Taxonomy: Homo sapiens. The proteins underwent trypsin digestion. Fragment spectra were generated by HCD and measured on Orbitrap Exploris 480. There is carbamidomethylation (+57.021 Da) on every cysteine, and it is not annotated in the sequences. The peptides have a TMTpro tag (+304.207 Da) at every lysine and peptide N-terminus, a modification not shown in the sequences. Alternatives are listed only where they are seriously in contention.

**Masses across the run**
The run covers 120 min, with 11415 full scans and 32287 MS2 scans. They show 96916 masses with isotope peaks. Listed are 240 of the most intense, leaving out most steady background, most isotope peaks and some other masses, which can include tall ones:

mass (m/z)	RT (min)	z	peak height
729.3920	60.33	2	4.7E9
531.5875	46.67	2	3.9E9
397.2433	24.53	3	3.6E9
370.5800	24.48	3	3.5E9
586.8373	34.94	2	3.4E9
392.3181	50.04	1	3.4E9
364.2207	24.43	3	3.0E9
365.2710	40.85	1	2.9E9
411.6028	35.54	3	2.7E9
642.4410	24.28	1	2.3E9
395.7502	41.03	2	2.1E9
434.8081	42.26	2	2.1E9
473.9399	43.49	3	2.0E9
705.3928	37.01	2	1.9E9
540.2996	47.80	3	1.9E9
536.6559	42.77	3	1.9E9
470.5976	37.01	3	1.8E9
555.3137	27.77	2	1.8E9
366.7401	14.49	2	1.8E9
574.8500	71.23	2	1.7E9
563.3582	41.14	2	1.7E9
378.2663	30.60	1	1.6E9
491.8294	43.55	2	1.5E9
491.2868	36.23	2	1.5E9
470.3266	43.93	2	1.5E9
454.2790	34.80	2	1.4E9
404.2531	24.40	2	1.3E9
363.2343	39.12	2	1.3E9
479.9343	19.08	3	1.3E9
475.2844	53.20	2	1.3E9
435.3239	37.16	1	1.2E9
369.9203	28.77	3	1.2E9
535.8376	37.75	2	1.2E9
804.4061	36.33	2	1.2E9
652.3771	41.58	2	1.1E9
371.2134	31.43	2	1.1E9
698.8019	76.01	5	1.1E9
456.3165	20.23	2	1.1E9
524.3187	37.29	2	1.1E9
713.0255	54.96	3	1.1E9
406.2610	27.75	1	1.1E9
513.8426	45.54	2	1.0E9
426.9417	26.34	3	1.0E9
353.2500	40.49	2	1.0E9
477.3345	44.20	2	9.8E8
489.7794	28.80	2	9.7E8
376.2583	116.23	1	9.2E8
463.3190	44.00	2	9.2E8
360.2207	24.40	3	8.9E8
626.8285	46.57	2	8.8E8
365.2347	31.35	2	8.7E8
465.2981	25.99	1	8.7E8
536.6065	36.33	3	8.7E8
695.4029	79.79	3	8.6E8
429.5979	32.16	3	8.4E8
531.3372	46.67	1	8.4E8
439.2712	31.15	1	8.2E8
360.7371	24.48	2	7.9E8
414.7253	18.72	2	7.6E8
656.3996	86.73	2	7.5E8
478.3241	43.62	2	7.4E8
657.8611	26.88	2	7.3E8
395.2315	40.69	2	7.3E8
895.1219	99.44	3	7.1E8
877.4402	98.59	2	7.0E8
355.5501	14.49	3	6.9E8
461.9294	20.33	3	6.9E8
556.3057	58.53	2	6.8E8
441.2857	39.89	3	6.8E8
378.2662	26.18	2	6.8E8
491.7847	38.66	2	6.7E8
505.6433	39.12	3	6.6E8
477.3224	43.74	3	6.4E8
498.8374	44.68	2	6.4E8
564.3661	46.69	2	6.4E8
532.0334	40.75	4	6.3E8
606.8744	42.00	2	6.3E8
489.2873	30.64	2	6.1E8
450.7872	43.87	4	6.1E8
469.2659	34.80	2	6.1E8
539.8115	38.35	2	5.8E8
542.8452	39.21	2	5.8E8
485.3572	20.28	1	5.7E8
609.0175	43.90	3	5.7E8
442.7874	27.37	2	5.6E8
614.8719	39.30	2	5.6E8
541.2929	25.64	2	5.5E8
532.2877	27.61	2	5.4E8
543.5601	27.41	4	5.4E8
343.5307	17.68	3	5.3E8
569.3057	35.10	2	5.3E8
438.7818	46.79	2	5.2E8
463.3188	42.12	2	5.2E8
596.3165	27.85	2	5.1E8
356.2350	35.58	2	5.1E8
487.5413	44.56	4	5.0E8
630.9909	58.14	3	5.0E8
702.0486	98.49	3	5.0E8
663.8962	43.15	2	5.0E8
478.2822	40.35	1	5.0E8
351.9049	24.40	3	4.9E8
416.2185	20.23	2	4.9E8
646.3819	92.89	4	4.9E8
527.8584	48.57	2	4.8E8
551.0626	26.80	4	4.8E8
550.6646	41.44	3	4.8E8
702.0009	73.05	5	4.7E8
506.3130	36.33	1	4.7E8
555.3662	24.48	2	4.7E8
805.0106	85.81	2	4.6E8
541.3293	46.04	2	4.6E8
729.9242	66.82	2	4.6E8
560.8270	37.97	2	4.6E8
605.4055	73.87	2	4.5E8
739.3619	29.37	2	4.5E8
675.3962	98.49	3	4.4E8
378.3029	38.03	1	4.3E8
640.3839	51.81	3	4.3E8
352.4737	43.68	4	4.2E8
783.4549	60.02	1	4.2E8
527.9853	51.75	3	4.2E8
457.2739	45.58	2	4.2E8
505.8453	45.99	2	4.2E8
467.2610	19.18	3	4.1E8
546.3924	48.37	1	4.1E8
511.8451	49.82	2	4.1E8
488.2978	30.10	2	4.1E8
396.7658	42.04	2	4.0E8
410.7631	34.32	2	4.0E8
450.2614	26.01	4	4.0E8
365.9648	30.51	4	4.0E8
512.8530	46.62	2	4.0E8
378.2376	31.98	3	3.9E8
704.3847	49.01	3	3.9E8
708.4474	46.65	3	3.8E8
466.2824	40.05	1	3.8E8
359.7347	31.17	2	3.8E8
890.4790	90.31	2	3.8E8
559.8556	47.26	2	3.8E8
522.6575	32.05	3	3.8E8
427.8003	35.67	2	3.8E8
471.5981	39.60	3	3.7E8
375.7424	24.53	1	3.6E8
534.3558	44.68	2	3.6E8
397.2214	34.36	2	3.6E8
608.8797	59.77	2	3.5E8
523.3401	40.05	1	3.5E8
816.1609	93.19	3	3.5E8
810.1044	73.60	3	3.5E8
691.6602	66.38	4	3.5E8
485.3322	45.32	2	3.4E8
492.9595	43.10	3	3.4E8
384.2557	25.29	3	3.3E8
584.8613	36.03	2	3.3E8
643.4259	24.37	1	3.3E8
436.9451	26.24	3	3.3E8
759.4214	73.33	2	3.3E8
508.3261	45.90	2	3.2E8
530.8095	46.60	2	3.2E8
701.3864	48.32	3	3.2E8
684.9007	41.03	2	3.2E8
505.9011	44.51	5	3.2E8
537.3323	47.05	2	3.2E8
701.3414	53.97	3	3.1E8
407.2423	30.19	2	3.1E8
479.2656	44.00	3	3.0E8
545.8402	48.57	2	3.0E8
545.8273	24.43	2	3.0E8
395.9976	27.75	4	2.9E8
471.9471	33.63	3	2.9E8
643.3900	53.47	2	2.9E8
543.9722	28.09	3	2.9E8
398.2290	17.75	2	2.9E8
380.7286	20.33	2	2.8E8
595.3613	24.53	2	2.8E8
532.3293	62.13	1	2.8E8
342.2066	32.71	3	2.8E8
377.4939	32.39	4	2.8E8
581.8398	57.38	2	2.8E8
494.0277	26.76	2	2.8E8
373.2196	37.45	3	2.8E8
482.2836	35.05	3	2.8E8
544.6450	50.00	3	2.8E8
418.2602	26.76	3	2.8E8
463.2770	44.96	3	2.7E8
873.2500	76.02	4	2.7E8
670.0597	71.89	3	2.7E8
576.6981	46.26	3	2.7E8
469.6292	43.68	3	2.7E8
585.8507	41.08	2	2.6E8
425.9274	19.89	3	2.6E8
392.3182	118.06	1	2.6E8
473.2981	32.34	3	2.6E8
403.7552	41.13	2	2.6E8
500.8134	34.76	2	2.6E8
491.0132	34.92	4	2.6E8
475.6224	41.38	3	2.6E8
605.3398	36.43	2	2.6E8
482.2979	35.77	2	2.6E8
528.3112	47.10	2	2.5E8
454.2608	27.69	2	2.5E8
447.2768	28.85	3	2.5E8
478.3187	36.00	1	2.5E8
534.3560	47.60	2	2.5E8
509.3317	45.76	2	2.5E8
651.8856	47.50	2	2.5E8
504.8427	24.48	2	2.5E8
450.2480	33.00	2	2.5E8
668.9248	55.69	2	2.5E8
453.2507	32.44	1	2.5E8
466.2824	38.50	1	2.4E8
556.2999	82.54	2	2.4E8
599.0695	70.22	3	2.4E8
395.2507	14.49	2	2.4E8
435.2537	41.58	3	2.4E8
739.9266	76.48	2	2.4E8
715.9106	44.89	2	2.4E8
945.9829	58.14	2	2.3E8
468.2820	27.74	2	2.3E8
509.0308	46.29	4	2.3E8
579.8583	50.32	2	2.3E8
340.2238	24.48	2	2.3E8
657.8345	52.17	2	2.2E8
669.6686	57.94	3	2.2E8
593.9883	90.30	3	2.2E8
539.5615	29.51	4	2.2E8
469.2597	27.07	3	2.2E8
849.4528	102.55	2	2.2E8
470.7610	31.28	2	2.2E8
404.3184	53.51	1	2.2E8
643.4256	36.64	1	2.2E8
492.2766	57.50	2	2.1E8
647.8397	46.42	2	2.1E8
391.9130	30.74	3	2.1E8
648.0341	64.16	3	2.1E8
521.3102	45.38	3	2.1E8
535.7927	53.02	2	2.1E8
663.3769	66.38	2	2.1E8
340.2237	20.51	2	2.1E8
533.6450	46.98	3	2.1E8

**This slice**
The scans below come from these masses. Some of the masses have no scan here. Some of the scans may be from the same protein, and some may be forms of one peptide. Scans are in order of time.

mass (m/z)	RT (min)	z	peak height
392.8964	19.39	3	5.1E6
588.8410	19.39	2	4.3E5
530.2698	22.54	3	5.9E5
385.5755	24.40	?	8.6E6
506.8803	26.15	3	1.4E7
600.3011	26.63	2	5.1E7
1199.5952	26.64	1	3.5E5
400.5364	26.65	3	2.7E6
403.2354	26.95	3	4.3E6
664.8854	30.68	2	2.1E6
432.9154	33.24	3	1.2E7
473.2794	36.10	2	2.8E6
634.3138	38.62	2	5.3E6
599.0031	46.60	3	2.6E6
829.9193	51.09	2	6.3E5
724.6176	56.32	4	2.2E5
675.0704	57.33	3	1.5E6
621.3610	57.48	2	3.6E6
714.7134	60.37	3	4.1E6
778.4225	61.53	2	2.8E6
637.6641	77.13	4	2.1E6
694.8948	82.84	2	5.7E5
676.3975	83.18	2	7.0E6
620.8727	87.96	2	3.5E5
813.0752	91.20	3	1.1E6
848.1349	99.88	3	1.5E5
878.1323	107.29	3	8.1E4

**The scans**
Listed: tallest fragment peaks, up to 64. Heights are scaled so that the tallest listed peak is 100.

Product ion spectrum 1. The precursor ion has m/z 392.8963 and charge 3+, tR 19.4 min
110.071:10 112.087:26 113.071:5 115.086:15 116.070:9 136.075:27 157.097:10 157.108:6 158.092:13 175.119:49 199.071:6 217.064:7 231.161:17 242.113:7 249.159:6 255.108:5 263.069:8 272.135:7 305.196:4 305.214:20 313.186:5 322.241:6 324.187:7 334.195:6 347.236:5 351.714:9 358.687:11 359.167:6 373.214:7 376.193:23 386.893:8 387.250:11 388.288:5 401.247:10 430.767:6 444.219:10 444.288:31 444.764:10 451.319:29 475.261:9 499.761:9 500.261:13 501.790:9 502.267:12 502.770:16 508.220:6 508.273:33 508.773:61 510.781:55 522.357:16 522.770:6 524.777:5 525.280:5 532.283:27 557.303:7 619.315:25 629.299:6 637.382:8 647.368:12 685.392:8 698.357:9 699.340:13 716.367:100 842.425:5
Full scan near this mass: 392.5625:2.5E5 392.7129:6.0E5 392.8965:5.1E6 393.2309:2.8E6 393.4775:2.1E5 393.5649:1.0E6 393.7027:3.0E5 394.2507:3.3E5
Ranking:
  RPSGVSNR: 99%
Ions assigned:
110.071 10 ?
112.087 26 imm. R-NH3
113.071 5 ?
115.086 15 ?
116.070 9 ?
136.075 27 ?
157.097 10 ?
157.108 6 y1-H2O
158.092 13 y1-NH3
175.119 49 y1
199.071 6 ?
217.064 7 ?
231.161 17 b1^2+
242.113 7 internal PSG
249.159 6 ?
255.108 5 ?
263.069 8 ?
272.135 7 y2-NH3
305.196 4 ?
305.214 20 intact tag
313.186 5 ?
322.241 6 ?
324.187 7 ?
334.195 6 ?
347.236 5 ?
351.714 9 b4^2+
358.687 11 y7^2+
359.167 6 y3-NH3
373.214 7 ?
376.193 23 y3
386.893 8 parent-H2O^3+
387.250 11 ?
388.288 5 ?
401.247 10 b5^2+
430.767 6 ?
444.219 10 ?
444.288 31 ?
444.764 10 b6^2+
451.319 29 ?
475.261 9 y4
499.761 9 ?
500.261 13 ?
501.790 9 b7^2+
502.267 12 ?
502.770 16 ?
508.220 6 ?
508.273 33 ?
508.773 61 ?
510.781 55 ?
522.357 16 ?
522.770 6 ?
524.777 5 ?
525.280 5 ?
532.283 27 y5
557.303 7 ?
619.315 25 y6
629.299 6 ?
637.382 8 ?
647.368 12 ?
685.392 8 b4-NH3
698.357 9 y7-H2O
699.340 13 y7-NH3
716.367 100 y7
842.425 5 ?

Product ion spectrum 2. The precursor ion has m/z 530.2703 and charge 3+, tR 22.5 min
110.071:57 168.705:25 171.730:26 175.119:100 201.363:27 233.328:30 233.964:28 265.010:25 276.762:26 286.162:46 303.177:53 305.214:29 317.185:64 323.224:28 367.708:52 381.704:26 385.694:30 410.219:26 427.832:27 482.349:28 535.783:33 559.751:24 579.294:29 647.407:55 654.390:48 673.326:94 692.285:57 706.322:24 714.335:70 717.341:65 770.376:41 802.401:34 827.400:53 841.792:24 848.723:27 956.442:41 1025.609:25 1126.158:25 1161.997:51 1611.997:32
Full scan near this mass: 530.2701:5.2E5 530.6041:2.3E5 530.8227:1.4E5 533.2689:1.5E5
Ranking:
  RGDEGPPGSEGAR: 99%
Ions assigned:
110.071 57 ?
168.705 25 ?
171.730 26 ?
175.119 100 y1
201.363 27 ?
233.328 30 ?
233.964 28 ?
265.010 25 ?
276.762 26 ?
286.162 46 ?
303.177 53 y3
305.214 29 intact tag
317.185 64 b3^2+
323.224 28 ?
367.708 52 ?
381.704 26 b4^2+
385.694 30 y8^2+
410.219 26 b5^2+
427.832 27 ?
482.349 28 ?
535.783 33 b8^2+
559.751 24 ?
579.294 29 b9^2+
647.407 55 ?
654.390 48 ?
673.326 94 y7
692.285 57 ?
706.322 24 ?
714.335 70 ?
717.341 65 ?
770.376 41 y8
802.401 34 b5-NH3
827.400 53 y9
841.792 24 ?
848.723 27 ?
956.442 41 y10
1025.609 25 ?
1126.158 25 ?
1161.997 51 ?
1611.997 32 ?

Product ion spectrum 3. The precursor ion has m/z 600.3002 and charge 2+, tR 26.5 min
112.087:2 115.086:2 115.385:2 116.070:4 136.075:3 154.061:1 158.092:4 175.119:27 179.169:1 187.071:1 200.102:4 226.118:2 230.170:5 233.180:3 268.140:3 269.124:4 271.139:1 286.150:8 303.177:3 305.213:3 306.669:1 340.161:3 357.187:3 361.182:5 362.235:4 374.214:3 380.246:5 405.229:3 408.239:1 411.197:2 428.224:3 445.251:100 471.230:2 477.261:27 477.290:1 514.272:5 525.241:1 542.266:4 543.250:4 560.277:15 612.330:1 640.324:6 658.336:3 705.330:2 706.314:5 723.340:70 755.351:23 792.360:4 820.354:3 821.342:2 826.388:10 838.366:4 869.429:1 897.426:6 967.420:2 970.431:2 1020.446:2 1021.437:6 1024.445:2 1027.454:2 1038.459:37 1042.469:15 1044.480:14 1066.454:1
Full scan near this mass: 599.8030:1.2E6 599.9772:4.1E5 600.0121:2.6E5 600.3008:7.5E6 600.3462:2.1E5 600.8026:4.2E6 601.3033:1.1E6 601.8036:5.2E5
Ranking:
  GN[+0.9840]YDAAQR: 99%
Ions assigned:
112.087 2 imm. R-NH3
115.086 2 ?
115.385 2 ?
116.070 4 ?
136.075 3 imm. Y
154.061 1 ?
158.092 4 y1-NH3
175.119 27 y1
179.169 1 ?
187.071 1 internal DA
200.102 4 internal AQ
226.118 2 ?
230.170 5 ?
233.180 3 ?
268.140 3 ?
269.124 4 ?
271.139 1 internal AAQ
286.150 8 y2-NH3
303.177 3 y2
305.213 3 intact tag
306.669 1 ?
340.161 3 ?
357.187 3 y3-NH3
361.182 5 ?
362.235 4 b1
374.214 3 y3
380.246 5 ?
405.229 3 ?
408.239 1 ?
411.197 2 ?
428.224 3 y4-NH3
445.251 100 y4
471.230 2 ?
477.261 27 b2
477.290 1 ?
514.272 5 ?
525.241 1 ?
542.266 4 y5-H2O
543.250 4 y5-NH3
560.277 15 y5
612.330 1 a3
640.324 6 b3
658.336 3 ?
705.330 2 y6-H2O
706.314 5 y6-NH3
723.340 70 y6
755.351 23 b4
792.360 4 ?
820.354 3 y7-H2O
821.342 2 y7-NH3
826.388 10 b5
838.366 4 y7
869.429 1 a6
897.426 6 b6
967.420 2 ?
970.431 2 ?
1020.446 2 ?
1021.437 6 ?
1024.445 2 ?
1027.454 2 ?
1038.459 37 ?
1042.469 15 ?
1044.480 14 ?
1066.454 1 ?

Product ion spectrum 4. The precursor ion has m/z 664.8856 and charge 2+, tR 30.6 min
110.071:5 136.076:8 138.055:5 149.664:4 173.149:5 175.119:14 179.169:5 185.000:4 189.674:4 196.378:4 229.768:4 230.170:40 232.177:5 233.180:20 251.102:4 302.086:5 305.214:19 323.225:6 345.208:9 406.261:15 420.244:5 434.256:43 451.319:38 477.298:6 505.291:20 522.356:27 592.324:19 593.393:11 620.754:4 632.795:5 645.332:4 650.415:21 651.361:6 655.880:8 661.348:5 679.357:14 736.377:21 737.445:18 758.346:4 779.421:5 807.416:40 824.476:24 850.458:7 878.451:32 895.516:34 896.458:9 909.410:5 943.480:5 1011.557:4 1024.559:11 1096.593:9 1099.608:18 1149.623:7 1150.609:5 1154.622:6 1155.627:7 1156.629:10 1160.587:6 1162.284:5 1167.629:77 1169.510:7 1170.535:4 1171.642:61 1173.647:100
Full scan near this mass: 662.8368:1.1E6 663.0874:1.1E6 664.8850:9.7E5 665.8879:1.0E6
Ranking:
  EASSGAAK: 99%
Ions assigned:
110.071 5 ?
136.076 8 ?
138.055 5 ?
149.664 4 ?
173.149 5 ?
175.119 14 ?
179.169 5 ?
185.000 4 ?
189.674 4 ?
196.378 4 ?
229.768 4 ?
230.170 40 ?
232.177 5 ?
233.180 20 ?
251.102 4 ?
302.086 5 ?
305.214 19 intact tag
323.225 6 ?
345.208 9 ?
406.261 15 a1
420.244 5 ?
434.256 43 b1
451.319 38 y1
477.298 6 a2
505.291 20 b2
522.356 27 y2
592.324 19 b3
593.393 11 y3
620.754 4 ?
632.795 5 ?
645.332 4 ?
650.415 21 y4
651.361 6 a4
655.880 8 parent-H2O^2+
661.348 5 b4-H2O
679.357 14 b4
736.377 21 b5
737.445 18 y5
758.346 4 ?
779.421 5 a6
807.416 40 b6
824.476 24 y6
850.458 7 a7
878.451 32 b7
895.516 34 y7
896.458 9 ?
909.410 5 ?
943.480 5 ?
1011.557 4 ?
1024.559 11 ?
1096.593 9 ?
1099.608 18 ?
1149.623 7 ?
1150.609 5 ?
1154.622 6 ?
1155.627 7 ?
1156.629 10 ?
1160.587 6 ?
1162.284 5 ?
1167.629 77 ?
1169.510 7 ?
1170.535 4 ?
1171.642 61 ?
1173.647 100 ?

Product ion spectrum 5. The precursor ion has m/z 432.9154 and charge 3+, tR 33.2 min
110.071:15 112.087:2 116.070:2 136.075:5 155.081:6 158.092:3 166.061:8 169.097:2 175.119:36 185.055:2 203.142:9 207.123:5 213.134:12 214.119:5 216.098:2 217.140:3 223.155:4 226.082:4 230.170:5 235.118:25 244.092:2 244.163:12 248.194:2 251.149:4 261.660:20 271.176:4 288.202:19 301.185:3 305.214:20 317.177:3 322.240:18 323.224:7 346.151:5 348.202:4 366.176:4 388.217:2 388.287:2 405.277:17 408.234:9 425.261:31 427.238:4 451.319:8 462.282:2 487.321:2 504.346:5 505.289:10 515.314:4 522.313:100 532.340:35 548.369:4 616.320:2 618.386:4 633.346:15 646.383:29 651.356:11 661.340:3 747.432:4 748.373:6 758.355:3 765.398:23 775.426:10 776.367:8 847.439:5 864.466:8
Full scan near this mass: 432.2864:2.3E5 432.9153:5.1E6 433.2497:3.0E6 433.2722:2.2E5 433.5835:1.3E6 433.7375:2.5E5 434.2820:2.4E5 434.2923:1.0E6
Ranking:
  QVNEPHIR: 99%
Ions assigned:
110.071 15 imm. H
112.087 2 imm. R-NH3
116.070 2 ?
136.075 5 ?
155.081 6 ?
158.092 3 y1-NH3
166.061 8 ?
169.097 2 ?
175.119 36 y1
185.055 2 ?
203.142 9 ?
207.123 5 internal PH-CO
213.134 12 y3^2+
214.119 5 internal VN
216.098 2 internal NE-CO
217.140 3 ?
223.155 4 internal HI-CO
226.082 4 internal NE-H2O
230.170 5 ?
235.118 25 internal PH
244.092 2 internal NE
244.163 12 ?
248.194 2 ?
251.149 4 internal HI
261.660 20 y4^2+
271.176 4 y2-NH3
288.202 19 y2
301.185 3 ?
305.214 20 intact tag
317.177 3 y5-H2O^2+
322.240 18 ?
323.224 7 ?
346.151 5 ?
348.202 4 internal PHI
366.176 4 ?
388.217 2 ?
388.287 2 ?
405.277 17 a1
408.234 9 y3-NH3
425.261 31 y3
427.238 4 parent-NH3^3+
451.319 8 ?
462.282 2 ?
487.321 2 ?
504.346 5 a2
505.289 10 y4-NH3
515.314 4 b2-NH3
522.313 100 y4
532.340 35 b2
548.369 4 ?
616.320 2 ?
618.386 4 a3
633.346 15 y5-H2O
646.383 29 b3
651.356 11 y5
661.340 3 ?
747.432 4 a4
748.373 6 y6-NH3
758.355 3 ?
765.398 23 y6
775.426 10 b4
776.367 8 ?
847.439 5 y7-NH3
864.466 8 y7

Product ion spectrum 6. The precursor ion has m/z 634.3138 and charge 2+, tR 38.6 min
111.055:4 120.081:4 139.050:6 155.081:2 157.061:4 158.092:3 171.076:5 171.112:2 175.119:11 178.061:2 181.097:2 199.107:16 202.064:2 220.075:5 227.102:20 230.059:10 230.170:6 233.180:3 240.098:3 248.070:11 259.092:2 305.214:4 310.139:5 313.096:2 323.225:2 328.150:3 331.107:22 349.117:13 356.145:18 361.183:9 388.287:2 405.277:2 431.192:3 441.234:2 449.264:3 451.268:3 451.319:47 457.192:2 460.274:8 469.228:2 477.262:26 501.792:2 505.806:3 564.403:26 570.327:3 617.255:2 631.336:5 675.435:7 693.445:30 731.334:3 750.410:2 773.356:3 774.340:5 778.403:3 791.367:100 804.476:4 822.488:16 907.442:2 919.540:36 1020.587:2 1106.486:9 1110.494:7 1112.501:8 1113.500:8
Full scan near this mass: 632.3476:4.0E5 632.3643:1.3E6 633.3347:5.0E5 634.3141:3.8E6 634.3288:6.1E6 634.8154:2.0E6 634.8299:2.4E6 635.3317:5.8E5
Ranking:
  GDPGFEGER: 98%
Ions assigned:
111.055 4 ?
120.081 4 imm. F
139.050 6 ?
155.081 2 ?
157.061 4 ?
158.092 3 y1-NH3
171.076 5 ?
171.112 2 ?
175.119 11 y1
178.061 2 ?
181.097 2 ?
199.107 16 ?
202.064 2 ?
220.075 5 ?
227.102 20 ?
230.059 10 ?
230.170 6 ?
233.180 3 ?
240.098 3 ?
248.070 11 ?
259.092 2 ?
305.214 4 intact tag
310.139 5 ?
313.096 2 ?
323.225 2 ?
328.150 3 ?
331.107 22 ?
349.117 13 ?
356.145 18 ?
361.183 9 y3
388.287 2 ?
405.277 2 ?
431.192 3 internal PGFE
441.234 2 ?
449.264 3 a2
451.268 3 ?
451.319 47 ?
457.192 2 ?
460.274 8 ?
469.228 2 ?
477.262 26 b2
501.792 2 ?
505.806 3 ?
564.403 26 ?
570.327 3 ?
617.255 2 internal PGFEGE
631.336 5 b4
675.435 7 ?
693.445 30 ?
731.334 3 ?
750.410 2 a5
773.356 3 y7-H2O
774.340 5 y7-NH3
778.403 3 b5
791.367 100 y7
804.476 4 ?
822.488 16 ?
907.442 2 b6
919.540 36 ?
1020.587 2 ?
1106.486 9 ?
1110.494 7 ?
1112.501 8 ?
1113.500 8 ?

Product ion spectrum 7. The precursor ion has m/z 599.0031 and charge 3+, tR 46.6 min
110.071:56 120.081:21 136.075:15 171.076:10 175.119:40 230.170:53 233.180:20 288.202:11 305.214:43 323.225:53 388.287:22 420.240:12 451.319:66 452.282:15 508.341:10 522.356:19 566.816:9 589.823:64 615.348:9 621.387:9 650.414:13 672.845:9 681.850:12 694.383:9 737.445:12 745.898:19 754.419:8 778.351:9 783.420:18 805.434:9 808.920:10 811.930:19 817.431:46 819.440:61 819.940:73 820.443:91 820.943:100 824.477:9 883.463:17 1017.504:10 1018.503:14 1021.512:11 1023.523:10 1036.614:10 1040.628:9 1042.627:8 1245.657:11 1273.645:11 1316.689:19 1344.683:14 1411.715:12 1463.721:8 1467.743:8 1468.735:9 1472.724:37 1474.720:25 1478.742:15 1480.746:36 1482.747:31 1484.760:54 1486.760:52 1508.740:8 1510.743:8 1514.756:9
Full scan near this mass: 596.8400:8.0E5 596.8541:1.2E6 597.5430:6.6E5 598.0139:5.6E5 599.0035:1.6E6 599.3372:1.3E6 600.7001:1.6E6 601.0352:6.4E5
Relative to scan 4, this peptide measures about 466.23 Da heavier. Shared peaks include scan 4's y1, y2, y4, y5 and y6. Moved by the same mass: scan 4's b6 to 1273.65 (b9 here), b7 to 1344.68 (b10 here).
Ranking:
  FYREASSGAAK: 99%
Ions assigned:
110.071 56 ?
120.081 21 imm. F
136.075 15 imm. Y
171.076 10 ?
175.119 40 ?
230.170 53 ?
233.180 20 ?
288.202 11 ?
305.214 43 intact tag
323.225 53 ?
388.287 22 ?
420.240 12 ?
451.319 66 y1
452.282 15 b1
508.341 10 ?
522.356 19 y2
566.816 9 ?
589.823 64 ?
615.348 9 b2
621.387 9 ?
650.414 13 y4
672.845 9 b10^2+
681.850 12 ?
694.383 9 ?
737.445 12 y5
745.898 19 ?
754.419 8 b3-NH3
778.351 9 ?
783.420 18 ?
805.434 9 ?
808.920 10 ?
811.930 19 ?
817.431 46 ?
819.440 61 ?
819.940 73 ?
820.443 91 ?
820.943 100 ?
824.477 9 y6
883.463 17 b4-NH3
1017.504 10 ?
1018.503 14 ?
1021.512 11 ?
1023.523 10 ?
1036.614 10 ?
1040.628 9 ?
1042.627 8 ?
1245.657 11 a9
1273.645 11 b9
1316.689 19 a10
1344.683 14 b10
1411.715 12 ?
1463.721 8 ?
1467.743 8 ?
1468.735 9 ?
1472.724 37 ?
1474.720 25 ?
1478.742 15 ?
1480.746 36 ?
1482.747 31 ?
1484.760 54 ?
1486.760 52 ?
1508.740 8 ?
1510.743 8 ?
1514.756 9 ?

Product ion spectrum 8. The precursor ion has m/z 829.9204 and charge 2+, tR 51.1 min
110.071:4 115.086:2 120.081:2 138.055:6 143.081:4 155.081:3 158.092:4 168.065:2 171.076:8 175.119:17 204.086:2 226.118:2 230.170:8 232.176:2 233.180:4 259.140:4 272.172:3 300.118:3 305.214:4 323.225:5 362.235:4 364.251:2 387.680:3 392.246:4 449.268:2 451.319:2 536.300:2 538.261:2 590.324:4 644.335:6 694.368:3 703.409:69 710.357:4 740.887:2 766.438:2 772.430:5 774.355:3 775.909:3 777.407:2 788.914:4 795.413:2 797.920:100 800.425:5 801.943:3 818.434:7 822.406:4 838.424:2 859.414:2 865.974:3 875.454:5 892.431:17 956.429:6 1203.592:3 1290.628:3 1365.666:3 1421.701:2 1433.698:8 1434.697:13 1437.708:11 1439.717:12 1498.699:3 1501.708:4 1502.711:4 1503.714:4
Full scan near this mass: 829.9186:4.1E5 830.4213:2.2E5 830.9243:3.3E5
Ranking:
  SGSGTM[+15.9949]N[+0.9840]LGGSLTR: 99%
Ions assigned:
110.071 4 ?
115.086 2 ?
120.081 2 ?
138.055 6 ?
143.081 4 ?
155.081 3 ?
158.092 4 y1-NH3
168.065 2 ?
171.076 8 ?
175.119 17 y1
204.086 2 ?
226.118 2 ?
230.170 8 ?
232.176 2 ?
233.180 4 ?
259.140 4 y2-NH3
272.172 3 ?
300.118 3 ?
305.214 4 intact tag
323.225 5 ?
362.235 4 ?
364.251 2 a1
387.680 3 ?
392.246 4 b1
449.268 2 b2
451.319 2 ?
536.300 2 b3
538.261 2 ?
590.324 4 y6
644.335 6 ?
694.368 3 b5
703.409 69 y7
710.357 4 ?
740.887 2 ?
766.438 2 ?
772.430 5 ?
774.355 3 ?
775.909 3 ?
777.407 2 b6-CH4SO
788.914 4 ?
795.413 2 ?
797.920 100 parent-CH4SO^2+
800.425 5 y8-H2O
801.943 3 ?
818.434 7 y8
822.406 4 ?
838.424 2 ?
859.414 2 ?
865.974 3 ?
875.454 5 ?
892.431 17 b7-CH4SO
956.429 6 b7
1203.592 3 y13-CH4SO
1290.628 3 ?
1365.666 3 b12-H2O
1421.701 2 ?
1433.698 8 ?
1434.697 13 ?
1437.708 11 ?
1439.717 12 ?
1498.699 3 ?
1501.708 4 ?
1502.711 4 ?
1503.714 4 ?

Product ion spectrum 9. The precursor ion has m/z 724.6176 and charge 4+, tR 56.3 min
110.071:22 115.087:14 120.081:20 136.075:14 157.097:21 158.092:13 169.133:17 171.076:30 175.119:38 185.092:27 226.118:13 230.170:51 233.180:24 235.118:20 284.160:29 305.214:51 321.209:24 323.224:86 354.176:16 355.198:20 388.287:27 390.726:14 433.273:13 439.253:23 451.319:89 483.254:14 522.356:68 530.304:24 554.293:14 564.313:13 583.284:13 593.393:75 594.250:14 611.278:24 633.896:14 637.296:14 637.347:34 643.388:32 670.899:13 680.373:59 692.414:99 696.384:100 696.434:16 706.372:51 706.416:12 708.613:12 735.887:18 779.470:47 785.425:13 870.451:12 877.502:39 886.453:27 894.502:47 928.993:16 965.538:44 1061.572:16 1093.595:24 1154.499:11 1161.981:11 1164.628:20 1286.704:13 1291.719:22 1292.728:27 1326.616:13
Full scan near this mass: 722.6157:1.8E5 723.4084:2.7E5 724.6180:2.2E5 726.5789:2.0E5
Ranking:
  QMEKDETVSDCSPHIANIGR: 98%
Ions assigned:
110.071 22 imm. H
115.087 14 ?
120.081 20 ?
136.075 14 ?
157.097 21 ?
158.092 13 y1-NH3
169.133 17 ?
171.076 30 ?
175.119 38 y1
185.092 27 ?
226.118 13 ?
230.170 51 ?
233.180 24 ?
235.118 20 ?
284.160 29 ?
305.214 51 intact tag
321.209 24 ?
323.224 86 ?
354.176 16 ?
355.198 20 ?
388.287 27 ?
390.726 14 y7^2+
433.273 13 b1
439.253 23 y8^2+
451.319 89 ?
483.254 14 ?
522.356 68 ?
530.304 24 y5
554.293 14 ?
564.313 13 b2
583.284 13 ?
593.393 75 ?
594.250 14 ?
611.278 24 ?
633.896 14 ?
637.296 14 ?
637.347 34 ?
643.388 32 y6
670.899 13 ?
680.373 59 ?
692.414 99 ?
696.384 100 ?
696.434 16 ?
706.372 51 ?
706.416 12 ?
708.613 12 ?
735.887 18 b7^2+
779.470 47 ?
785.425 13 b8^2+
870.451 12 ?
877.502 39 y8
886.453 27 b10^2+
894.502 47 ?
928.993 16 ?
965.538 44 ?
1061.572 16 ?
1093.595 24 ?
1154.499 11 ?
1161.981 11 ?
1164.628 20 ?
1286.704 13 ?
1291.719 22 ?
1292.728 27 ?
1326.616 13 y12

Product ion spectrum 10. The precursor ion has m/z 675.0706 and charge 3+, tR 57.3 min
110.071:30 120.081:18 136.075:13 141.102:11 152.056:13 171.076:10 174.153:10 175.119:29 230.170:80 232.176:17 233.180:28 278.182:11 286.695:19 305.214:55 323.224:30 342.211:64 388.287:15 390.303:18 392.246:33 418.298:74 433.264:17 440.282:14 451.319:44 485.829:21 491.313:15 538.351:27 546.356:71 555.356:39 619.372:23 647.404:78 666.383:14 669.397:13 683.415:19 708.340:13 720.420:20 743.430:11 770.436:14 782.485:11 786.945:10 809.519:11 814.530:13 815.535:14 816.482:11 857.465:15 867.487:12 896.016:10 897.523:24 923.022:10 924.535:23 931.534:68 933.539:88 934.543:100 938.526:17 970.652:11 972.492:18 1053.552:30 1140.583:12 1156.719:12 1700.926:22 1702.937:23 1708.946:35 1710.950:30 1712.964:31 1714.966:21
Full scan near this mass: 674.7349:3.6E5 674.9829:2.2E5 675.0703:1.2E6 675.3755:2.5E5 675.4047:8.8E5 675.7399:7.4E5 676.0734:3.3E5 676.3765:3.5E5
Ranking:
  SVQTFADKSK: 99%
Ions assigned:
110.071 30 ?
120.081 18 imm. F
136.075 13 ?
141.102 11 ?
152.056 13 ?
171.076 10 ?
174.153 10 ?
175.119 29 ?
230.170 80 ?
232.176 17 ?
233.180 28 ?
278.182 11 ?
286.695 19 ?
305.214 55 intact tag
323.224 30 ?
342.211 64 ?
388.287 15 ?
390.303 18 ?
392.246 33 b1
418.298 74 ?
433.264 17 ?
440.282 14 ?
451.319 44 y1
485.829 21 y3^2+
491.313 15 b2
538.351 27 y2
546.356 71 ?
555.356 39 ?
619.372 23 b3
647.404 78 ?
666.383 14 ?
669.397 13 parent-NH3^3+
683.415 19 ?
708.340 13 ?
720.420 20 b4
743.430 11 b8^2+
770.436 14 ?
782.485 11 ?
786.945 10 b9^2+
809.519 11 ?
814.530 13 ?
815.535 14 ?
816.482 11 y9^2+
857.465 15 ?
867.487 12 b5
896.016 10 ?
897.523 24 ?
923.022 10 ?
924.535 23 ?
931.534 68 ?
933.539 88 ?
934.543 100 ?
938.526 17 b6
970.652 11 y3
972.492 18 ?
1053.552 30 b7
1140.583 12 ?
1156.719 12 y5
1700.926 22 ?
1702.937 23 ?
1708.946 35 ?
1710.950 30 ?
1712.964 31 ?
1714.966 21 ?

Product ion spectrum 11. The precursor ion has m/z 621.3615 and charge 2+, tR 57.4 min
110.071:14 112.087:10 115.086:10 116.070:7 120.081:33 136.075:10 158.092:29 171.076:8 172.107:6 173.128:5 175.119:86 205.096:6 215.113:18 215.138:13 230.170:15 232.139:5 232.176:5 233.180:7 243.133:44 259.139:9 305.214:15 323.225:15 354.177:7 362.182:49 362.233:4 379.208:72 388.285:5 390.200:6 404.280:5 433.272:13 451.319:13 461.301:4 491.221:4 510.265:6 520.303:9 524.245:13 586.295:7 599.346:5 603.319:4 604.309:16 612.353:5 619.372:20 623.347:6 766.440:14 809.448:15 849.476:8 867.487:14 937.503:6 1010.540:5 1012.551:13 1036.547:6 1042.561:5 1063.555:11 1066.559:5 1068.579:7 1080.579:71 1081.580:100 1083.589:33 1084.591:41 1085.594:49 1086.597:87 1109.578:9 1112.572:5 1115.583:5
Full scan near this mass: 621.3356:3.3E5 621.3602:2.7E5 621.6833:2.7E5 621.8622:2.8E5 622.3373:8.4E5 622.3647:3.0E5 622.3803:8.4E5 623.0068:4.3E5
Ranking:
  QSVFTVTR: 99%
Ions assigned:
110.071 14 ?
112.087 10 imm. R-NH3
115.086 10 ?
116.070 7 ?
120.081 33 imm. F
136.075 10 ?
158.092 29 y1-NH3
171.076 8 ?
172.107 6 ?
173.128 5 ?
175.119 86 y1
205.096 6 ?
215.113 18 ?
215.138 13 ?
230.170 15 ?
232.139 5 ?
232.176 5 ?
233.180 7 ?
243.133 44 ?
259.139 9 y2-NH3
305.214 15 intact tag
323.225 15 ?
354.177 7 ?
362.182 49 ?
362.233 4 ?
379.208 72 ?
388.285 5 ?
390.200 6 ?
404.280 5 ?
433.272 13 b1
451.319 13 ?
461.301 4 ?
491.221 4 ?
510.265 6 ?
520.303 9 b2
524.245 13 ?
586.295 7 ?
599.346 5 ?
603.319 4 ?
604.309 16 ?
612.353 5 parent-H2O^2+
619.372 20 b3
623.347 6 y5
766.440 14 b4
809.448 15 y7
849.476 8 b5-H2O
867.487 14 b5
937.503 6 ?
1010.540 5 ?
1012.551 13 ?
1036.547 6 ?
1042.561 5 ?
1063.555 11 ?
1066.559 5 ?
1068.579 7 ?
1080.579 71 ?
1081.580 100 ?
1083.589 33 ?
1084.591 41 ?
1085.594 49 ?
1086.597 87 ?
1109.578 9 ?
1112.572 5 ?
1115.583 5 ?

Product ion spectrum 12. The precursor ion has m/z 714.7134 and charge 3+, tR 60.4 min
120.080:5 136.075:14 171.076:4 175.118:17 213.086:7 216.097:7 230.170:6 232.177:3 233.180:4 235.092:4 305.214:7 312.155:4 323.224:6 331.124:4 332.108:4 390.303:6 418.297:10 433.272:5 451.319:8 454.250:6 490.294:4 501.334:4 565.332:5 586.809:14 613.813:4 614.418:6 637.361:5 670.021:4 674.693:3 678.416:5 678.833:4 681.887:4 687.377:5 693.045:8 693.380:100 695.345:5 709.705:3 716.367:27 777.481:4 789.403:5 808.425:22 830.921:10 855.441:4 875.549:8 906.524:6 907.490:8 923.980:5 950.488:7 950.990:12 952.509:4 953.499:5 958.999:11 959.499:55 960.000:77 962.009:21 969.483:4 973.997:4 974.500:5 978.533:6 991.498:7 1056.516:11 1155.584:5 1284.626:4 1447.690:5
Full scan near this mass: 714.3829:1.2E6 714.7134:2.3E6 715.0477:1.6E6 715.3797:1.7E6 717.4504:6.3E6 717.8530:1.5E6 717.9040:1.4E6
Ranking:
  LM[+15.9949]IYEVSNRPSGVSNR: 90%
Ions assigned:
120.080 5 ?
136.075 14 imm. Y
171.076 4 ?
175.118 17 y1
213.086 7 ?
216.097 7 ?
230.170 6 ?
232.177 3 ?
233.180 4 ?
235.092 4 ?
305.214 7 intact tag
312.155 4 ?
323.224 6 ?
331.124 4 ?
332.108 4 ?
390.303 6 a1
418.297 10 b1
433.272 5 ?
451.319 8 ?
454.250 6 ?
490.294 4 ?
501.334 4 b2-CH4SO
565.332 5 b2
586.809 14 y11^2+
613.813 4 ?
614.418 6 b3-CH4SO
637.361 5 ?
670.021 4 ?
674.693 3 ?
678.416 5 b3
678.833 4 ?
681.887 4 ?
687.377 5 ?
693.045 8 ?
693.380 100 parent-CH4SO^3+
695.345 5 ?
709.705 3 ?
716.367 27 y7
777.481 4 b4-CH4SO
789.403 5 y14^2+
808.425 22 ?
830.921 10 ?
855.441 4 y8-NH3
875.549 8 ?
906.524 6 b5-CH4SO
907.490 8 ?
923.980 5 ?
950.488 7 ?
950.990 12 ?
952.509 4 b5-H2O
953.499 5 ?
958.999 11 ?
959.499 55 ?
960.000 77 ?
962.009 21 ?
969.483 4 y9-NH3
973.997 4 ?
974.500 5 ?
978.533 6 ?
991.498 7 ?
1056.516 11 y10-NH3
1155.584 5 y11-NH3
1284.626 4 y12-NH3
1447.690 5 y13-NH3

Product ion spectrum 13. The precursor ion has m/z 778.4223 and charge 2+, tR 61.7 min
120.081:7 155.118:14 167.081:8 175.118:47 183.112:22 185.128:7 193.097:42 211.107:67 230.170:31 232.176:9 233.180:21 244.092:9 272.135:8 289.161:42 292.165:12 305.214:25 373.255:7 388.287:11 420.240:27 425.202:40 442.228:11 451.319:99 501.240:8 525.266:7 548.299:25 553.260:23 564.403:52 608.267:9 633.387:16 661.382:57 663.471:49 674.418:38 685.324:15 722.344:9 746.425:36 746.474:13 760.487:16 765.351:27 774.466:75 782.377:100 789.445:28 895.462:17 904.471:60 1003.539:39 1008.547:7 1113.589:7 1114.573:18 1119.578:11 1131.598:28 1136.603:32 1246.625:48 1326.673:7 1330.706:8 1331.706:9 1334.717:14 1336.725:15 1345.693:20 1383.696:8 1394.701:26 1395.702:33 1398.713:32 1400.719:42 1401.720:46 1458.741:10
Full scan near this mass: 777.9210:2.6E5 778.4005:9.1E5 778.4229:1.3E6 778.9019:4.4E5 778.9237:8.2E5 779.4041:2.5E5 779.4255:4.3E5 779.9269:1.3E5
Ranking:
  DQLLPPSPN[+0.9840]NR: 98%
Ions assigned:
120.081 7 ?
155.118 14 ?
167.081 8 ?
175.118 47 y1
183.112 22 ?
185.128 7 ?
193.097 42 ?
211.107 67 ?
230.170 31 ?
232.176 9 ?
233.180 21 ?
244.092 9 ?
272.135 8 y2-NH3
289.161 42 y2
292.165 12 ?
305.214 25 intact tag
373.255 7 ?
388.287 11 ?
420.240 27 b1
425.202 40 ?
442.228 11 ?
451.319 99 ?
501.240 8 y4
525.266 7 ?
548.299 25 b2
553.260 23 ?
564.403 52 ?
608.267 9 internal PPSPN[+0.9840]N
633.387 16 a3
661.382 57 b3
663.471 49 ?
674.418 38 ?
685.324 15 y6
722.344 9 ?
746.425 36 ?
746.474 13 a4
760.487 16 ?
765.351 27 y7-NH3
774.466 75 b4
782.377 100 y7
789.445 28 ?
895.462 17 y8
904.471 60 ?
1003.539 39 ?
1008.547 7 y9
1113.589 7 ?
1114.573 18 ?
1119.578 11 y10-NH3
1131.598 28 ?
1136.603 32 y10
1246.625 48 ?
1326.673 7 ?
1330.706 8 ?
1331.706 9 ?
1334.717 14 ?
1336.725 15 ?
1345.693 20 ?
1383.696 8 ?
1394.701 26 ?
1395.702 33 ?
1398.713 32 ?
1400.719 42 ?
1401.720 46 ?
1458.741 10 ?

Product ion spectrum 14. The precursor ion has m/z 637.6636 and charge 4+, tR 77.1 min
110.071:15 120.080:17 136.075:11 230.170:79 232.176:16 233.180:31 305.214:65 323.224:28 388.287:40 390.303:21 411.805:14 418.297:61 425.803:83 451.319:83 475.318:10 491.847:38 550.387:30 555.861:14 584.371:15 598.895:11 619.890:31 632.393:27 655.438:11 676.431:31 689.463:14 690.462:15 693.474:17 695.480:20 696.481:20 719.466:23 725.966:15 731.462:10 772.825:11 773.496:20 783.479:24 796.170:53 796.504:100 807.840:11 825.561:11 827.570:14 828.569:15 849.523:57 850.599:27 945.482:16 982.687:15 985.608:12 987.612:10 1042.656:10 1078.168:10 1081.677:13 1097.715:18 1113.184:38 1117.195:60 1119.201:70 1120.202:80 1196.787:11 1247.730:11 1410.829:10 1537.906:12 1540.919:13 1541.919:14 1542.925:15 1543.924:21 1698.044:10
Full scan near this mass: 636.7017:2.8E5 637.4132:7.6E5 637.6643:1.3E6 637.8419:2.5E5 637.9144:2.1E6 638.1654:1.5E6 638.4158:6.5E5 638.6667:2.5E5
Ranking:
  LKPYGALVDKVK: 99%
Ions assigned:
110.071 15 ?
120.080 17 ?
136.075 11 imm. Y
230.170 79 ?
232.176 16 ?
233.180 31 ?
305.214 65 intact tag
323.224 28 ?
388.287 40 ?
390.303 21 a1
411.805 14 ?
418.297 61 b1
425.803 83 b2^2+
451.319 83 y1
475.318 10 ?
491.847 38 y3^2+
550.387 30 y2
555.861 14 b4^2+
584.371 15 b5^2+
598.895 11 y5^2+
619.890 31 b6^2+
632.393 27 ?
655.438 11 y6^2+
676.431 31 b7^2+
689.463 14 ?
690.462 15 ?
693.474 17 ?
695.480 20 ?
696.481 20 ?
719.466 23 y8^2+
725.966 15 b8^2+
731.462 10 ?
772.825 11 ?
773.496 20 ?
783.479 24 b9^2+
796.170 53 ?
796.504 100 ?
807.840 11 ?
825.561 11 ?
827.570 14 ?
828.569 15 ?
849.523 57 y10^2+
850.599 27 b2
945.482 16 ?
982.687 15 y3
985.608 12 ?
987.612 10 ?
1042.656 10 ?
1078.168 10 ?
1081.677 13 ?
1097.715 18 y4
1113.184 38 ?
1117.195 60 ?
1119.201 70 ?
1120.202 80 ?
1196.787 11 y5
1247.730 11 ?
1410.829 10 ?
1537.906 12 ?
1540.919 13 ?
1541.919 14 ?
1542.925 15 ?
1543.924 21 ?
1698.044 10 y10

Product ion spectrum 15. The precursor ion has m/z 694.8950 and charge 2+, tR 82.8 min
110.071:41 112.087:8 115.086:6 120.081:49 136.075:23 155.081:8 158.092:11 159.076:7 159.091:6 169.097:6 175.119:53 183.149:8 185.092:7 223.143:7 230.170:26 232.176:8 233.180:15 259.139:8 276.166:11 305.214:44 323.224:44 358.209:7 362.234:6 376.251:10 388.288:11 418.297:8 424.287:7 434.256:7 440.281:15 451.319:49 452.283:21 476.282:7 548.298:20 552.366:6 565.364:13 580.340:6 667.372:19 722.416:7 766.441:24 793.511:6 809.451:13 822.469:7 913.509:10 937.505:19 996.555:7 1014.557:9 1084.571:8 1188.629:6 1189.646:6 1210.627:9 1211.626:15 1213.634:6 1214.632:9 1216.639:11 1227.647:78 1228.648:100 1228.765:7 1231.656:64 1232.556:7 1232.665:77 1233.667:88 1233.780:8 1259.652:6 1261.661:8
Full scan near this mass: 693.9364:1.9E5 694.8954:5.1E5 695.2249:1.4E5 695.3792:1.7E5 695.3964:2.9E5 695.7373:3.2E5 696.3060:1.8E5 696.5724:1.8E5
Compared with scan 11, this peptide measures about 147.07 Da heavier. Recurring here: scan 11's y1 and y7. Moved by the same mass: scan 11's b1 to 580.34 (b2 here), b2 to 667.37 (b3 here), b3 to 766.44 (b4 here), b4 to 913.51 (b5 here), b5 to 1014.56 (b6 here).
Ranking:
  FQSVFTVTR: 99%
Ions assigned:
110.071 41 ?
112.087 8 imm. R-NH3
115.086 6 ?
120.081 49 imm. F
136.075 23 ?
155.081 8 ?
158.092 11 y1-NH3
159.076 7 ?
159.091 6 ?
169.097 6 ?
175.119 53 y1
183.149 8 ?
185.092 7 ?
223.143 7 ?
230.170 26 ?
232.176 8 ?
233.180 15 ?
259.139 8 y2-NH3
276.166 11 y2
305.214 44 intact tag
323.224 44 ?
358.209 7 y3-NH3
362.234 6 ?
376.251 10 ?
388.288 11 ?
418.297 8 ?
424.287 7 a1
434.256 7 ?
440.281 15 ?
451.319 49 ?
452.283 21 b1
476.282 7 y4
548.298 20 ?
552.366 6 ?
565.364 13 ?
580.340 6 b2
667.372 19 b3
722.416 7 y6
766.441 24 b4
793.511 6 ?
809.451 13 y7
822.469 7 ?
913.509 10 b5
937.505 19 y8
996.555 7 b6-H2O
1014.557 9 b6
1084.571 8 ?
1188.629 6 ?
1189.646 6 ?
1210.627 9 ?
1211.626 15 ?
1213.634 6 ?
1214.632 9 ?
1216.639 11 ?
1227.647 78 ?
1228.648 100 ?
1228.765 7 ?
1231.656 64 ?
1232.556 7 ?
1232.665 77 ?
1233.667 88 ?
1233.780 8 ?
1259.652 6 ?
1261.661 8 ?

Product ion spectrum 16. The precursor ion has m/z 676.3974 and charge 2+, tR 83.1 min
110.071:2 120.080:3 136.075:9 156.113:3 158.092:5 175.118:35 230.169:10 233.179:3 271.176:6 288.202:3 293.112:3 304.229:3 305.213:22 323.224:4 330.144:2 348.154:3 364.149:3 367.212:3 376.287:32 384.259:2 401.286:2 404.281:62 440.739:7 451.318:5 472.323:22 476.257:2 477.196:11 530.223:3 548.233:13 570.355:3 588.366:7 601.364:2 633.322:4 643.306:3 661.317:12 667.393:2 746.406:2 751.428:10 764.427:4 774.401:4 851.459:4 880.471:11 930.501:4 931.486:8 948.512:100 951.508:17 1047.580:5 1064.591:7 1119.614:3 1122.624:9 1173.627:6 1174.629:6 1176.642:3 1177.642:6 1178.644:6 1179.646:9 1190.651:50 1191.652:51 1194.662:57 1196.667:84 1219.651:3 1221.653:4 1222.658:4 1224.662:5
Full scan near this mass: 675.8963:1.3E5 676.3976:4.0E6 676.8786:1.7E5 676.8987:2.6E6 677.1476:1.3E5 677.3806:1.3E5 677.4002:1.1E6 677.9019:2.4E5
Ranking:
  VPSYQ[+0.9840]ALLR: 99%
Ions assigned:
110.071 2 ?
120.080 3 ?
136.075 9 imm. Y
156.113 3 ?
158.092 5 y1-NH3
175.118 35 y1
230.169 10 ?
233.179 3 ?
271.176 6 y2-NH3
288.202 3 y2
293.112 3 internal YQ[+0.9840]
304.229 3 ?
305.213 22 intact tag
323.224 4 ?
330.144 2 internal PSY-H2O
348.154 3 internal PSY
364.149 3 internal YQ[+0.9840]A
367.212 3 ?
376.287 32 a1
384.259 2 y3-NH3
401.286 2 y3
404.281 62 b1
440.739 7 ?
451.318 5 ?
472.323 22 y4
476.257 2 ?
477.196 11 internal PSYQ[+0.9840]
530.223 3 ?
548.233 13 internal PSYQ[+0.9840]A
570.355 3 b3-H2O
588.366 7 b3
601.364 2 y5
633.322 4 ?
643.306 3 ?
661.317 12 internal PSYQ[+0.9840]AL
667.393 2 parent-H2O^2+
746.406 2 ?
751.428 10 b4
764.427 4 y6
774.401 4 ?
851.459 4 y7
880.471 11 b5
930.501 4 y8-H2O
931.486 8 y8-NH3
948.512 100 y8
951.508 17 b6
1047.580 5 ?
1064.591 7 b7
1119.614 3 ?
1122.624 9 ?
1173.627 6 ?
1174.629 6 ?
1176.642 3 ?
1177.642 6 ?
1178.644 6 ?
1179.646 9 ?
1190.651 50 ?
1191.652 51 ?
1194.662 57 ?
1196.667 84 ?
1219.651 3 ?
1221.653 4 ?
1222.658 4 ?
1224.662 5 ?

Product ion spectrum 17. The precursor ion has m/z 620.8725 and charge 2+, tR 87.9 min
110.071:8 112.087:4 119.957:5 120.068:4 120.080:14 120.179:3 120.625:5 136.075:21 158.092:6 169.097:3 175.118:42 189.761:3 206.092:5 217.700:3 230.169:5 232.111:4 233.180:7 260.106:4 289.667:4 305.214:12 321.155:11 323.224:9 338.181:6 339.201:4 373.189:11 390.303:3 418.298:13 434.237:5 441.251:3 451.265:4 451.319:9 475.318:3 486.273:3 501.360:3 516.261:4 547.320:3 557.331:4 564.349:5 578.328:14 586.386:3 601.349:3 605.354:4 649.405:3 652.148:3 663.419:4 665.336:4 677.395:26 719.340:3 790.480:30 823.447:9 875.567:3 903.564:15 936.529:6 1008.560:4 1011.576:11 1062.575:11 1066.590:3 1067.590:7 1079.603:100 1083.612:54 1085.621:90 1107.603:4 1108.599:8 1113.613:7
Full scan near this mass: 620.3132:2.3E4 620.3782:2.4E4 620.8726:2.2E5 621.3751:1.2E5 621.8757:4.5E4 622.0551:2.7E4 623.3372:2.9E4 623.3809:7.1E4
Ranking:
  LCVLLYR: 99%
Ions assigned:
110.071 8 ?
112.087 4 imm. R-NH3
119.957 5 ?
120.068 4 ?
120.080 14 ?
120.179 3 ?
120.625 5 ?
136.075 21 imm. Y
158.092 6 y1-NH3
169.097 3 ?
175.118 42 y1
189.761 3 ?
206.092 5 ?
217.700 3 ?
230.169 5 ?
232.111 4 ?
233.180 7 ?
260.106 4 ?
289.667 4 ?
305.214 12 intact tag
321.155 11 y2-NH3
323.224 9 ?
338.181 6 y2
339.201 4 ?
373.189 11 internal CVL
390.303 3 a1
418.298 13 b1
434.237 5 y3-NH3
441.251 3 ?
451.265 4 y3
451.319 9 ?
475.318 3 ?
486.273 3 internal CVLL
501.360 3 ?
516.261 4 ?
547.320 3 y4-NH3
557.331 4 ?
564.349 5 y4
578.328 14 b2
586.386 3 ?
601.349 3 ?
605.354 4 ?
649.405 3 a3
652.148 3 ?
663.419 4 y5
665.336 4 ?
677.395 26 b3
719.340 3 ?
790.480 30 b4
823.447 9 y6
875.567 3 a5
903.564 15 b5
936.529 6 ?
1008.560 4 ?
1011.576 11 ?
1062.575 11 ?
1066.590 3 ?
1067.590 7 ?
1079.603 100 ?
1083.612 54 ?
1085.621 90 ?
1107.603 4 ?
1108.599 8 ?
1113.613 7 ?

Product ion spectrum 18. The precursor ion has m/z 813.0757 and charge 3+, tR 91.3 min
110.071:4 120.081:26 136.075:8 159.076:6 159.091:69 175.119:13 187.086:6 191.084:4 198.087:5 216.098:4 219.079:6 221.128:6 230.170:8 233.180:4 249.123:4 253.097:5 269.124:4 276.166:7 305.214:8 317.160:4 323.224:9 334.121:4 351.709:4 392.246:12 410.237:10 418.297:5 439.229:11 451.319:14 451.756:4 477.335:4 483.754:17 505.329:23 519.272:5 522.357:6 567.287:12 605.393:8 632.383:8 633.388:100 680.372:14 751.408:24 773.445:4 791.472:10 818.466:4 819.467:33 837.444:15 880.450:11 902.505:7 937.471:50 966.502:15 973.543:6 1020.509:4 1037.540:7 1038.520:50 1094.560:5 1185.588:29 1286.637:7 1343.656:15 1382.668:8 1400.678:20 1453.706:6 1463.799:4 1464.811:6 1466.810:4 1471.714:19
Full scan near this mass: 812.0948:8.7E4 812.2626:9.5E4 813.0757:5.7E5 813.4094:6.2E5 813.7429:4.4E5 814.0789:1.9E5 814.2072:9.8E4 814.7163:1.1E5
Ranking:
  SLQWM[+15.9949]AGGTFTGEALQYTR: 99%
Ions assigned:
110.071 4 ?
120.081 26 imm. F
136.075 8 imm. Y
159.076 6 internal GT
159.091 69 imm. W
175.119 13 y1
187.086 6 ?
191.084 4 internal M[+15.9949]A-CO
198.087 5 internal GGT-H2O
216.098 4 internal GGT
219.079 6 internal M[+15.9949]A
221.128 6 internal TF-CO
230.170 8 ?
233.180 4 ?
249.123 4 internal TF
253.097 5 ?
269.124 4 ?
276.166 7 y2
305.214 8 intact tag
317.160 4 ?
323.224 9 ?
334.121 4 internal WM[+15.9949]
351.709 4 ?
392.246 12 b1
410.237 10 ?
418.297 5 ?
439.229 11 y3
451.319 14 ?
451.756 4 ?
477.335 4 a2
483.754 17 ?
505.329 23 b2
519.272 5 ?
522.357 6 ?
567.287 12 y4
605.393 8 a3
632.383 8 ?
633.388 100 b3
680.372 14 y5
751.408 24 y6
773.445 4 ?
791.472 10 a4
818.466 4 ?
819.467 33 b4
837.444 15 ?
880.450 11 y7
902.505 7 b5-CH4SO
937.471 50 y8
966.502 15 b5
973.543 6 b6-CH4SO
1020.509 4 b6-NH3
1037.540 7 b6
1038.520 50 y9
1094.560 5 b7
1185.588 29 y10
1286.637 7 y11
1343.656 15 y12
1382.668 8 b10-NH3
1400.678 20 y13
1453.706 6 y14-H2O
1463.799 4 ?
1464.811 6 ?
1466.810 4 ?
1471.714 19 y14

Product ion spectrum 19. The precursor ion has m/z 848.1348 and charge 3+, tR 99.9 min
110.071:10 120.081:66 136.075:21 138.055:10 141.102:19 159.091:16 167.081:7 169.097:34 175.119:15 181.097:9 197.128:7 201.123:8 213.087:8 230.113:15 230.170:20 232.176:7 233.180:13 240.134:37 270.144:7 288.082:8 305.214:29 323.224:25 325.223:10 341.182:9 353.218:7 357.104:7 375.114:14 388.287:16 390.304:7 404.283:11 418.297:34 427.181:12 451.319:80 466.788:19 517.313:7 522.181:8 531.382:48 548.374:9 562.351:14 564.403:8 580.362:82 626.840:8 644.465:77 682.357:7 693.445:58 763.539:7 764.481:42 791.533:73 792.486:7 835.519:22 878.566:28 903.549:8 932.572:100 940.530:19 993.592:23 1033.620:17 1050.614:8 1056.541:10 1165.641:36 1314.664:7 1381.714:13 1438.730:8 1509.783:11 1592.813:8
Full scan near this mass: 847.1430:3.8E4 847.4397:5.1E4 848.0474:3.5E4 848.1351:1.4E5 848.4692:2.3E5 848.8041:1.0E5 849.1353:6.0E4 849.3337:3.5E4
Ranking:
  LLLFSDGN[+0.9840]SQ[+0.9840]GATPAAIEK: 99%
Ions assigned:
110.071 10 ?
120.081 66 imm. F
136.075 21 ?
138.055 10 ?
141.102 19 internal PA-CO
159.091 16 ?
167.081 7 ?
169.097 34 internal PA
175.119 15 ?
181.097 9 ?
197.128 7 ?
201.123 8 ?
213.087 8 ?
230.113 15 internal GAT
230.170 20 ?
232.176 7 ?
233.180 13 ?
240.134 37 internal PAA
270.144 7 internal ATP
288.082 8 internal DGN[+0.9840]
305.214 29 intact tag
323.224 25 ?
325.223 10 ?
341.182 9 internal ATPA
353.218 7 internal PAAI
357.104 7 ?
375.114 14 internal SDGN[+0.9840]
388.287 16 ?
390.304 7 a1
404.283 11 ?
418.297 34 b1
427.181 12 ?
451.319 80 y1
466.788 19 y6^2+
517.313 7 y7^2+
522.181 8 ?
531.382 48 b2
548.374 9 ?
562.351 14 y2-H2O
564.403 8 ?
580.362 82 y2
626.840 8 ?
644.465 77 b3
682.357 7 ?
693.445 58 y3
763.539 7 a4
764.481 42 y4
791.533 73 b4
792.486 7 ?
835.519 22 y5
878.566 28 b5
903.549 8 ?
932.572 100 y6
940.530 19 ?
993.592 23 b6
1033.620 17 y7
1050.614 8 b7
1056.541 10 ?
1165.641 36 b8
1314.664 7 ?
1381.714 13 b10
1438.730 8 b11
1509.783 11 b12
1592.813 8 b13-H2O

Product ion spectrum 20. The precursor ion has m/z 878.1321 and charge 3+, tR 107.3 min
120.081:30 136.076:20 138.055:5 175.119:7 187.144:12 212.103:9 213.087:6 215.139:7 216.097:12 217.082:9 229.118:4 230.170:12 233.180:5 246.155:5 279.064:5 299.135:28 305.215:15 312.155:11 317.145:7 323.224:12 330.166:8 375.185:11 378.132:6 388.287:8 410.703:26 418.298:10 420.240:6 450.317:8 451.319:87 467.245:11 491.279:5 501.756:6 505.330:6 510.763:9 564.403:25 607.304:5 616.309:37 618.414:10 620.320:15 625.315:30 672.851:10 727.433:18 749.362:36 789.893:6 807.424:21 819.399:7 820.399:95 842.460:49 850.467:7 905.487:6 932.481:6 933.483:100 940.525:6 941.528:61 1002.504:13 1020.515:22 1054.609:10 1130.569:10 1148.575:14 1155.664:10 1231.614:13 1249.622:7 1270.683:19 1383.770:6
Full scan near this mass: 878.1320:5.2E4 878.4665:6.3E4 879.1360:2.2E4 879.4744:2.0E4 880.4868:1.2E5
Ranking:
  DAEEAISQTIDTIVDM[+31.9898]IK: 90%
Ions assigned:
120.081 30 ?
136.076 20 ?
138.055 5 ?
175.119 7 ?
187.144 12 internal TI-CO
212.103 9 ?
213.087 6 ?
215.139 7 internal TI
216.097 12 internal SQ
217.082 9 internal DT
229.118 4 internal ID
230.170 12 ?
233.180 5 ?
246.155 5 ?
279.064 5 internal DM[+31.9898]
299.135 28 internal SQT-H2O
305.215 15 intact tag
312.155 11 internal TID-H2O
317.145 7 internal SQT
323.224 12 ?
330.166 8 internal TID
375.185 11 ?
378.132 6 internal VDM[+31.9898]
388.287 8 ?
410.703 26 ?
418.298 10 ?
420.240 6 b1
450.317 8 ?
451.319 87 y1
467.245 11 ?
491.279 5 b2
501.756 6 ?
505.330 6 ?
510.763 9 ?
564.403 25 y2
607.304 5 ?
616.309 37 ?
618.414 10 ?
620.320 15 b3
625.315 30 ?
672.851 10 ?
727.433 18 y3
749.362 36 b4
789.893 6 ?
807.424 21 ?
819.399 7 ?
820.399 95 b5
842.460 49 y4
850.467 7 ?
905.487 6 a6
932.481 6 ?
933.483 100 b6
940.525 6 ?
941.528 61 y5
1002.504 13 b7-H2O
1020.515 22 b7
1054.609 10 y6
1130.569 10 b8-H2O
1148.575 14 b8
1155.664 10 y7
1231.614 13 b9-H2O
1249.622 7 b9
1270.683 19 y8
1383.770 6 y9

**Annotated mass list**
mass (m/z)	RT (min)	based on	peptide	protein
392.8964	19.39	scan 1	RPSGVSNR	IGLV2-14 (or a close relative)
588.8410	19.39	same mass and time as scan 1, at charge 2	RPSGVSNR	IGLV2-14 (or a close relative)
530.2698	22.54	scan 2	RGDEGPPGSEGAR	COL6A1
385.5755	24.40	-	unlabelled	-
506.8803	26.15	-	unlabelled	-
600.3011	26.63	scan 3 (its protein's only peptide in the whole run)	GN[+0.9840]YDAAQR	SAA4 (rests on one peptide)
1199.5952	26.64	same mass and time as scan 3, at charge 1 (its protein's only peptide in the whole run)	GN[+0.9840]YDAAQR	SAA4 (rests on one peptide)
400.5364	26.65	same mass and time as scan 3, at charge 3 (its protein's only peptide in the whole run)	GN[+0.9840]YDAAQR	SAA4 (rests on one peptide)
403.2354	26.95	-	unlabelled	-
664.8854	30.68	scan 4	EASSGAAK	COL6A1
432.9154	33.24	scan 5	QVNEPHIR	COL6A1
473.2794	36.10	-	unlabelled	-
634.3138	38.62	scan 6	GDPGFEGER	COL6A1
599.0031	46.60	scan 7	FYREASSGAAK	COL6A1
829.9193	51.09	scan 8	SGSGTM[+15.9949]N[+0.9840]LGGSLTR	CAPZB
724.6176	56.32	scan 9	QMEKDETVSDCSPHIANIGR	CAPZB
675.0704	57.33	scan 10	SVQTFADKSK	CAPZB
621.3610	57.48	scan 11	QSVFTVTR	C1QC
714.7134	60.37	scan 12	LM[+15.9949]IYEVSNRPSGVSNR	IGLV2-14
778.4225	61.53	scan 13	DQLLPPSPN[+0.9840]NR	COL6A1
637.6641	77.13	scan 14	LKPYGALVDKVK	COL6A1
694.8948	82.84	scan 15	FQSVFTVTR	C1QC
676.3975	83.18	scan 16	VPSYQ[+0.9840]ALLR	COL6A1
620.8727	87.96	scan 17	LCVLLYR	C1QC
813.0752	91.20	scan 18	SLQWM[+15.9949]AGGTFTGEALQYTR	COL6A1
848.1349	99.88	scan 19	LLLFSDGN[+0.9840]SQ[+0.9840]GATPAAIEK	COL6A1
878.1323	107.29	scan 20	DAEEAISQTIDTIVDM[+31.9898]IK	COL6A1

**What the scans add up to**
- Scans 1 and 12: 2 peptides of Immunoglobulin lambda variable 2-14 (IGLV2-14, P01704). These scans cover residues 67-82 of its 120 residues. 1 of the peptides could also come from a close relative.
- Scans 2, 4, 5, 6, 7, 13, 14, 16, 18, 19 and 20: 11 peptides of Collagen alpha-1(VI) chain (COL6A1, P12109). These scans cover residues 52-63, 223-240, 263-271, 478-490, 693-722, 926-936, 939-957, 977-984 and 1006-1014 of its 1028 residues.
- Scans 8, 9 and 10: 3 peptides of F-actin-capping protein subunit beta (CAPZB, P47756). These scans cover residues 182-215 and 245-254 of its 272 residues.
- Scans 11, 15 and 17: 3 peptides of Complement C1q subcomponent subunit C (C1QC, P02747). These scans cover residues 118-126 and 178-184 of its 245 residues.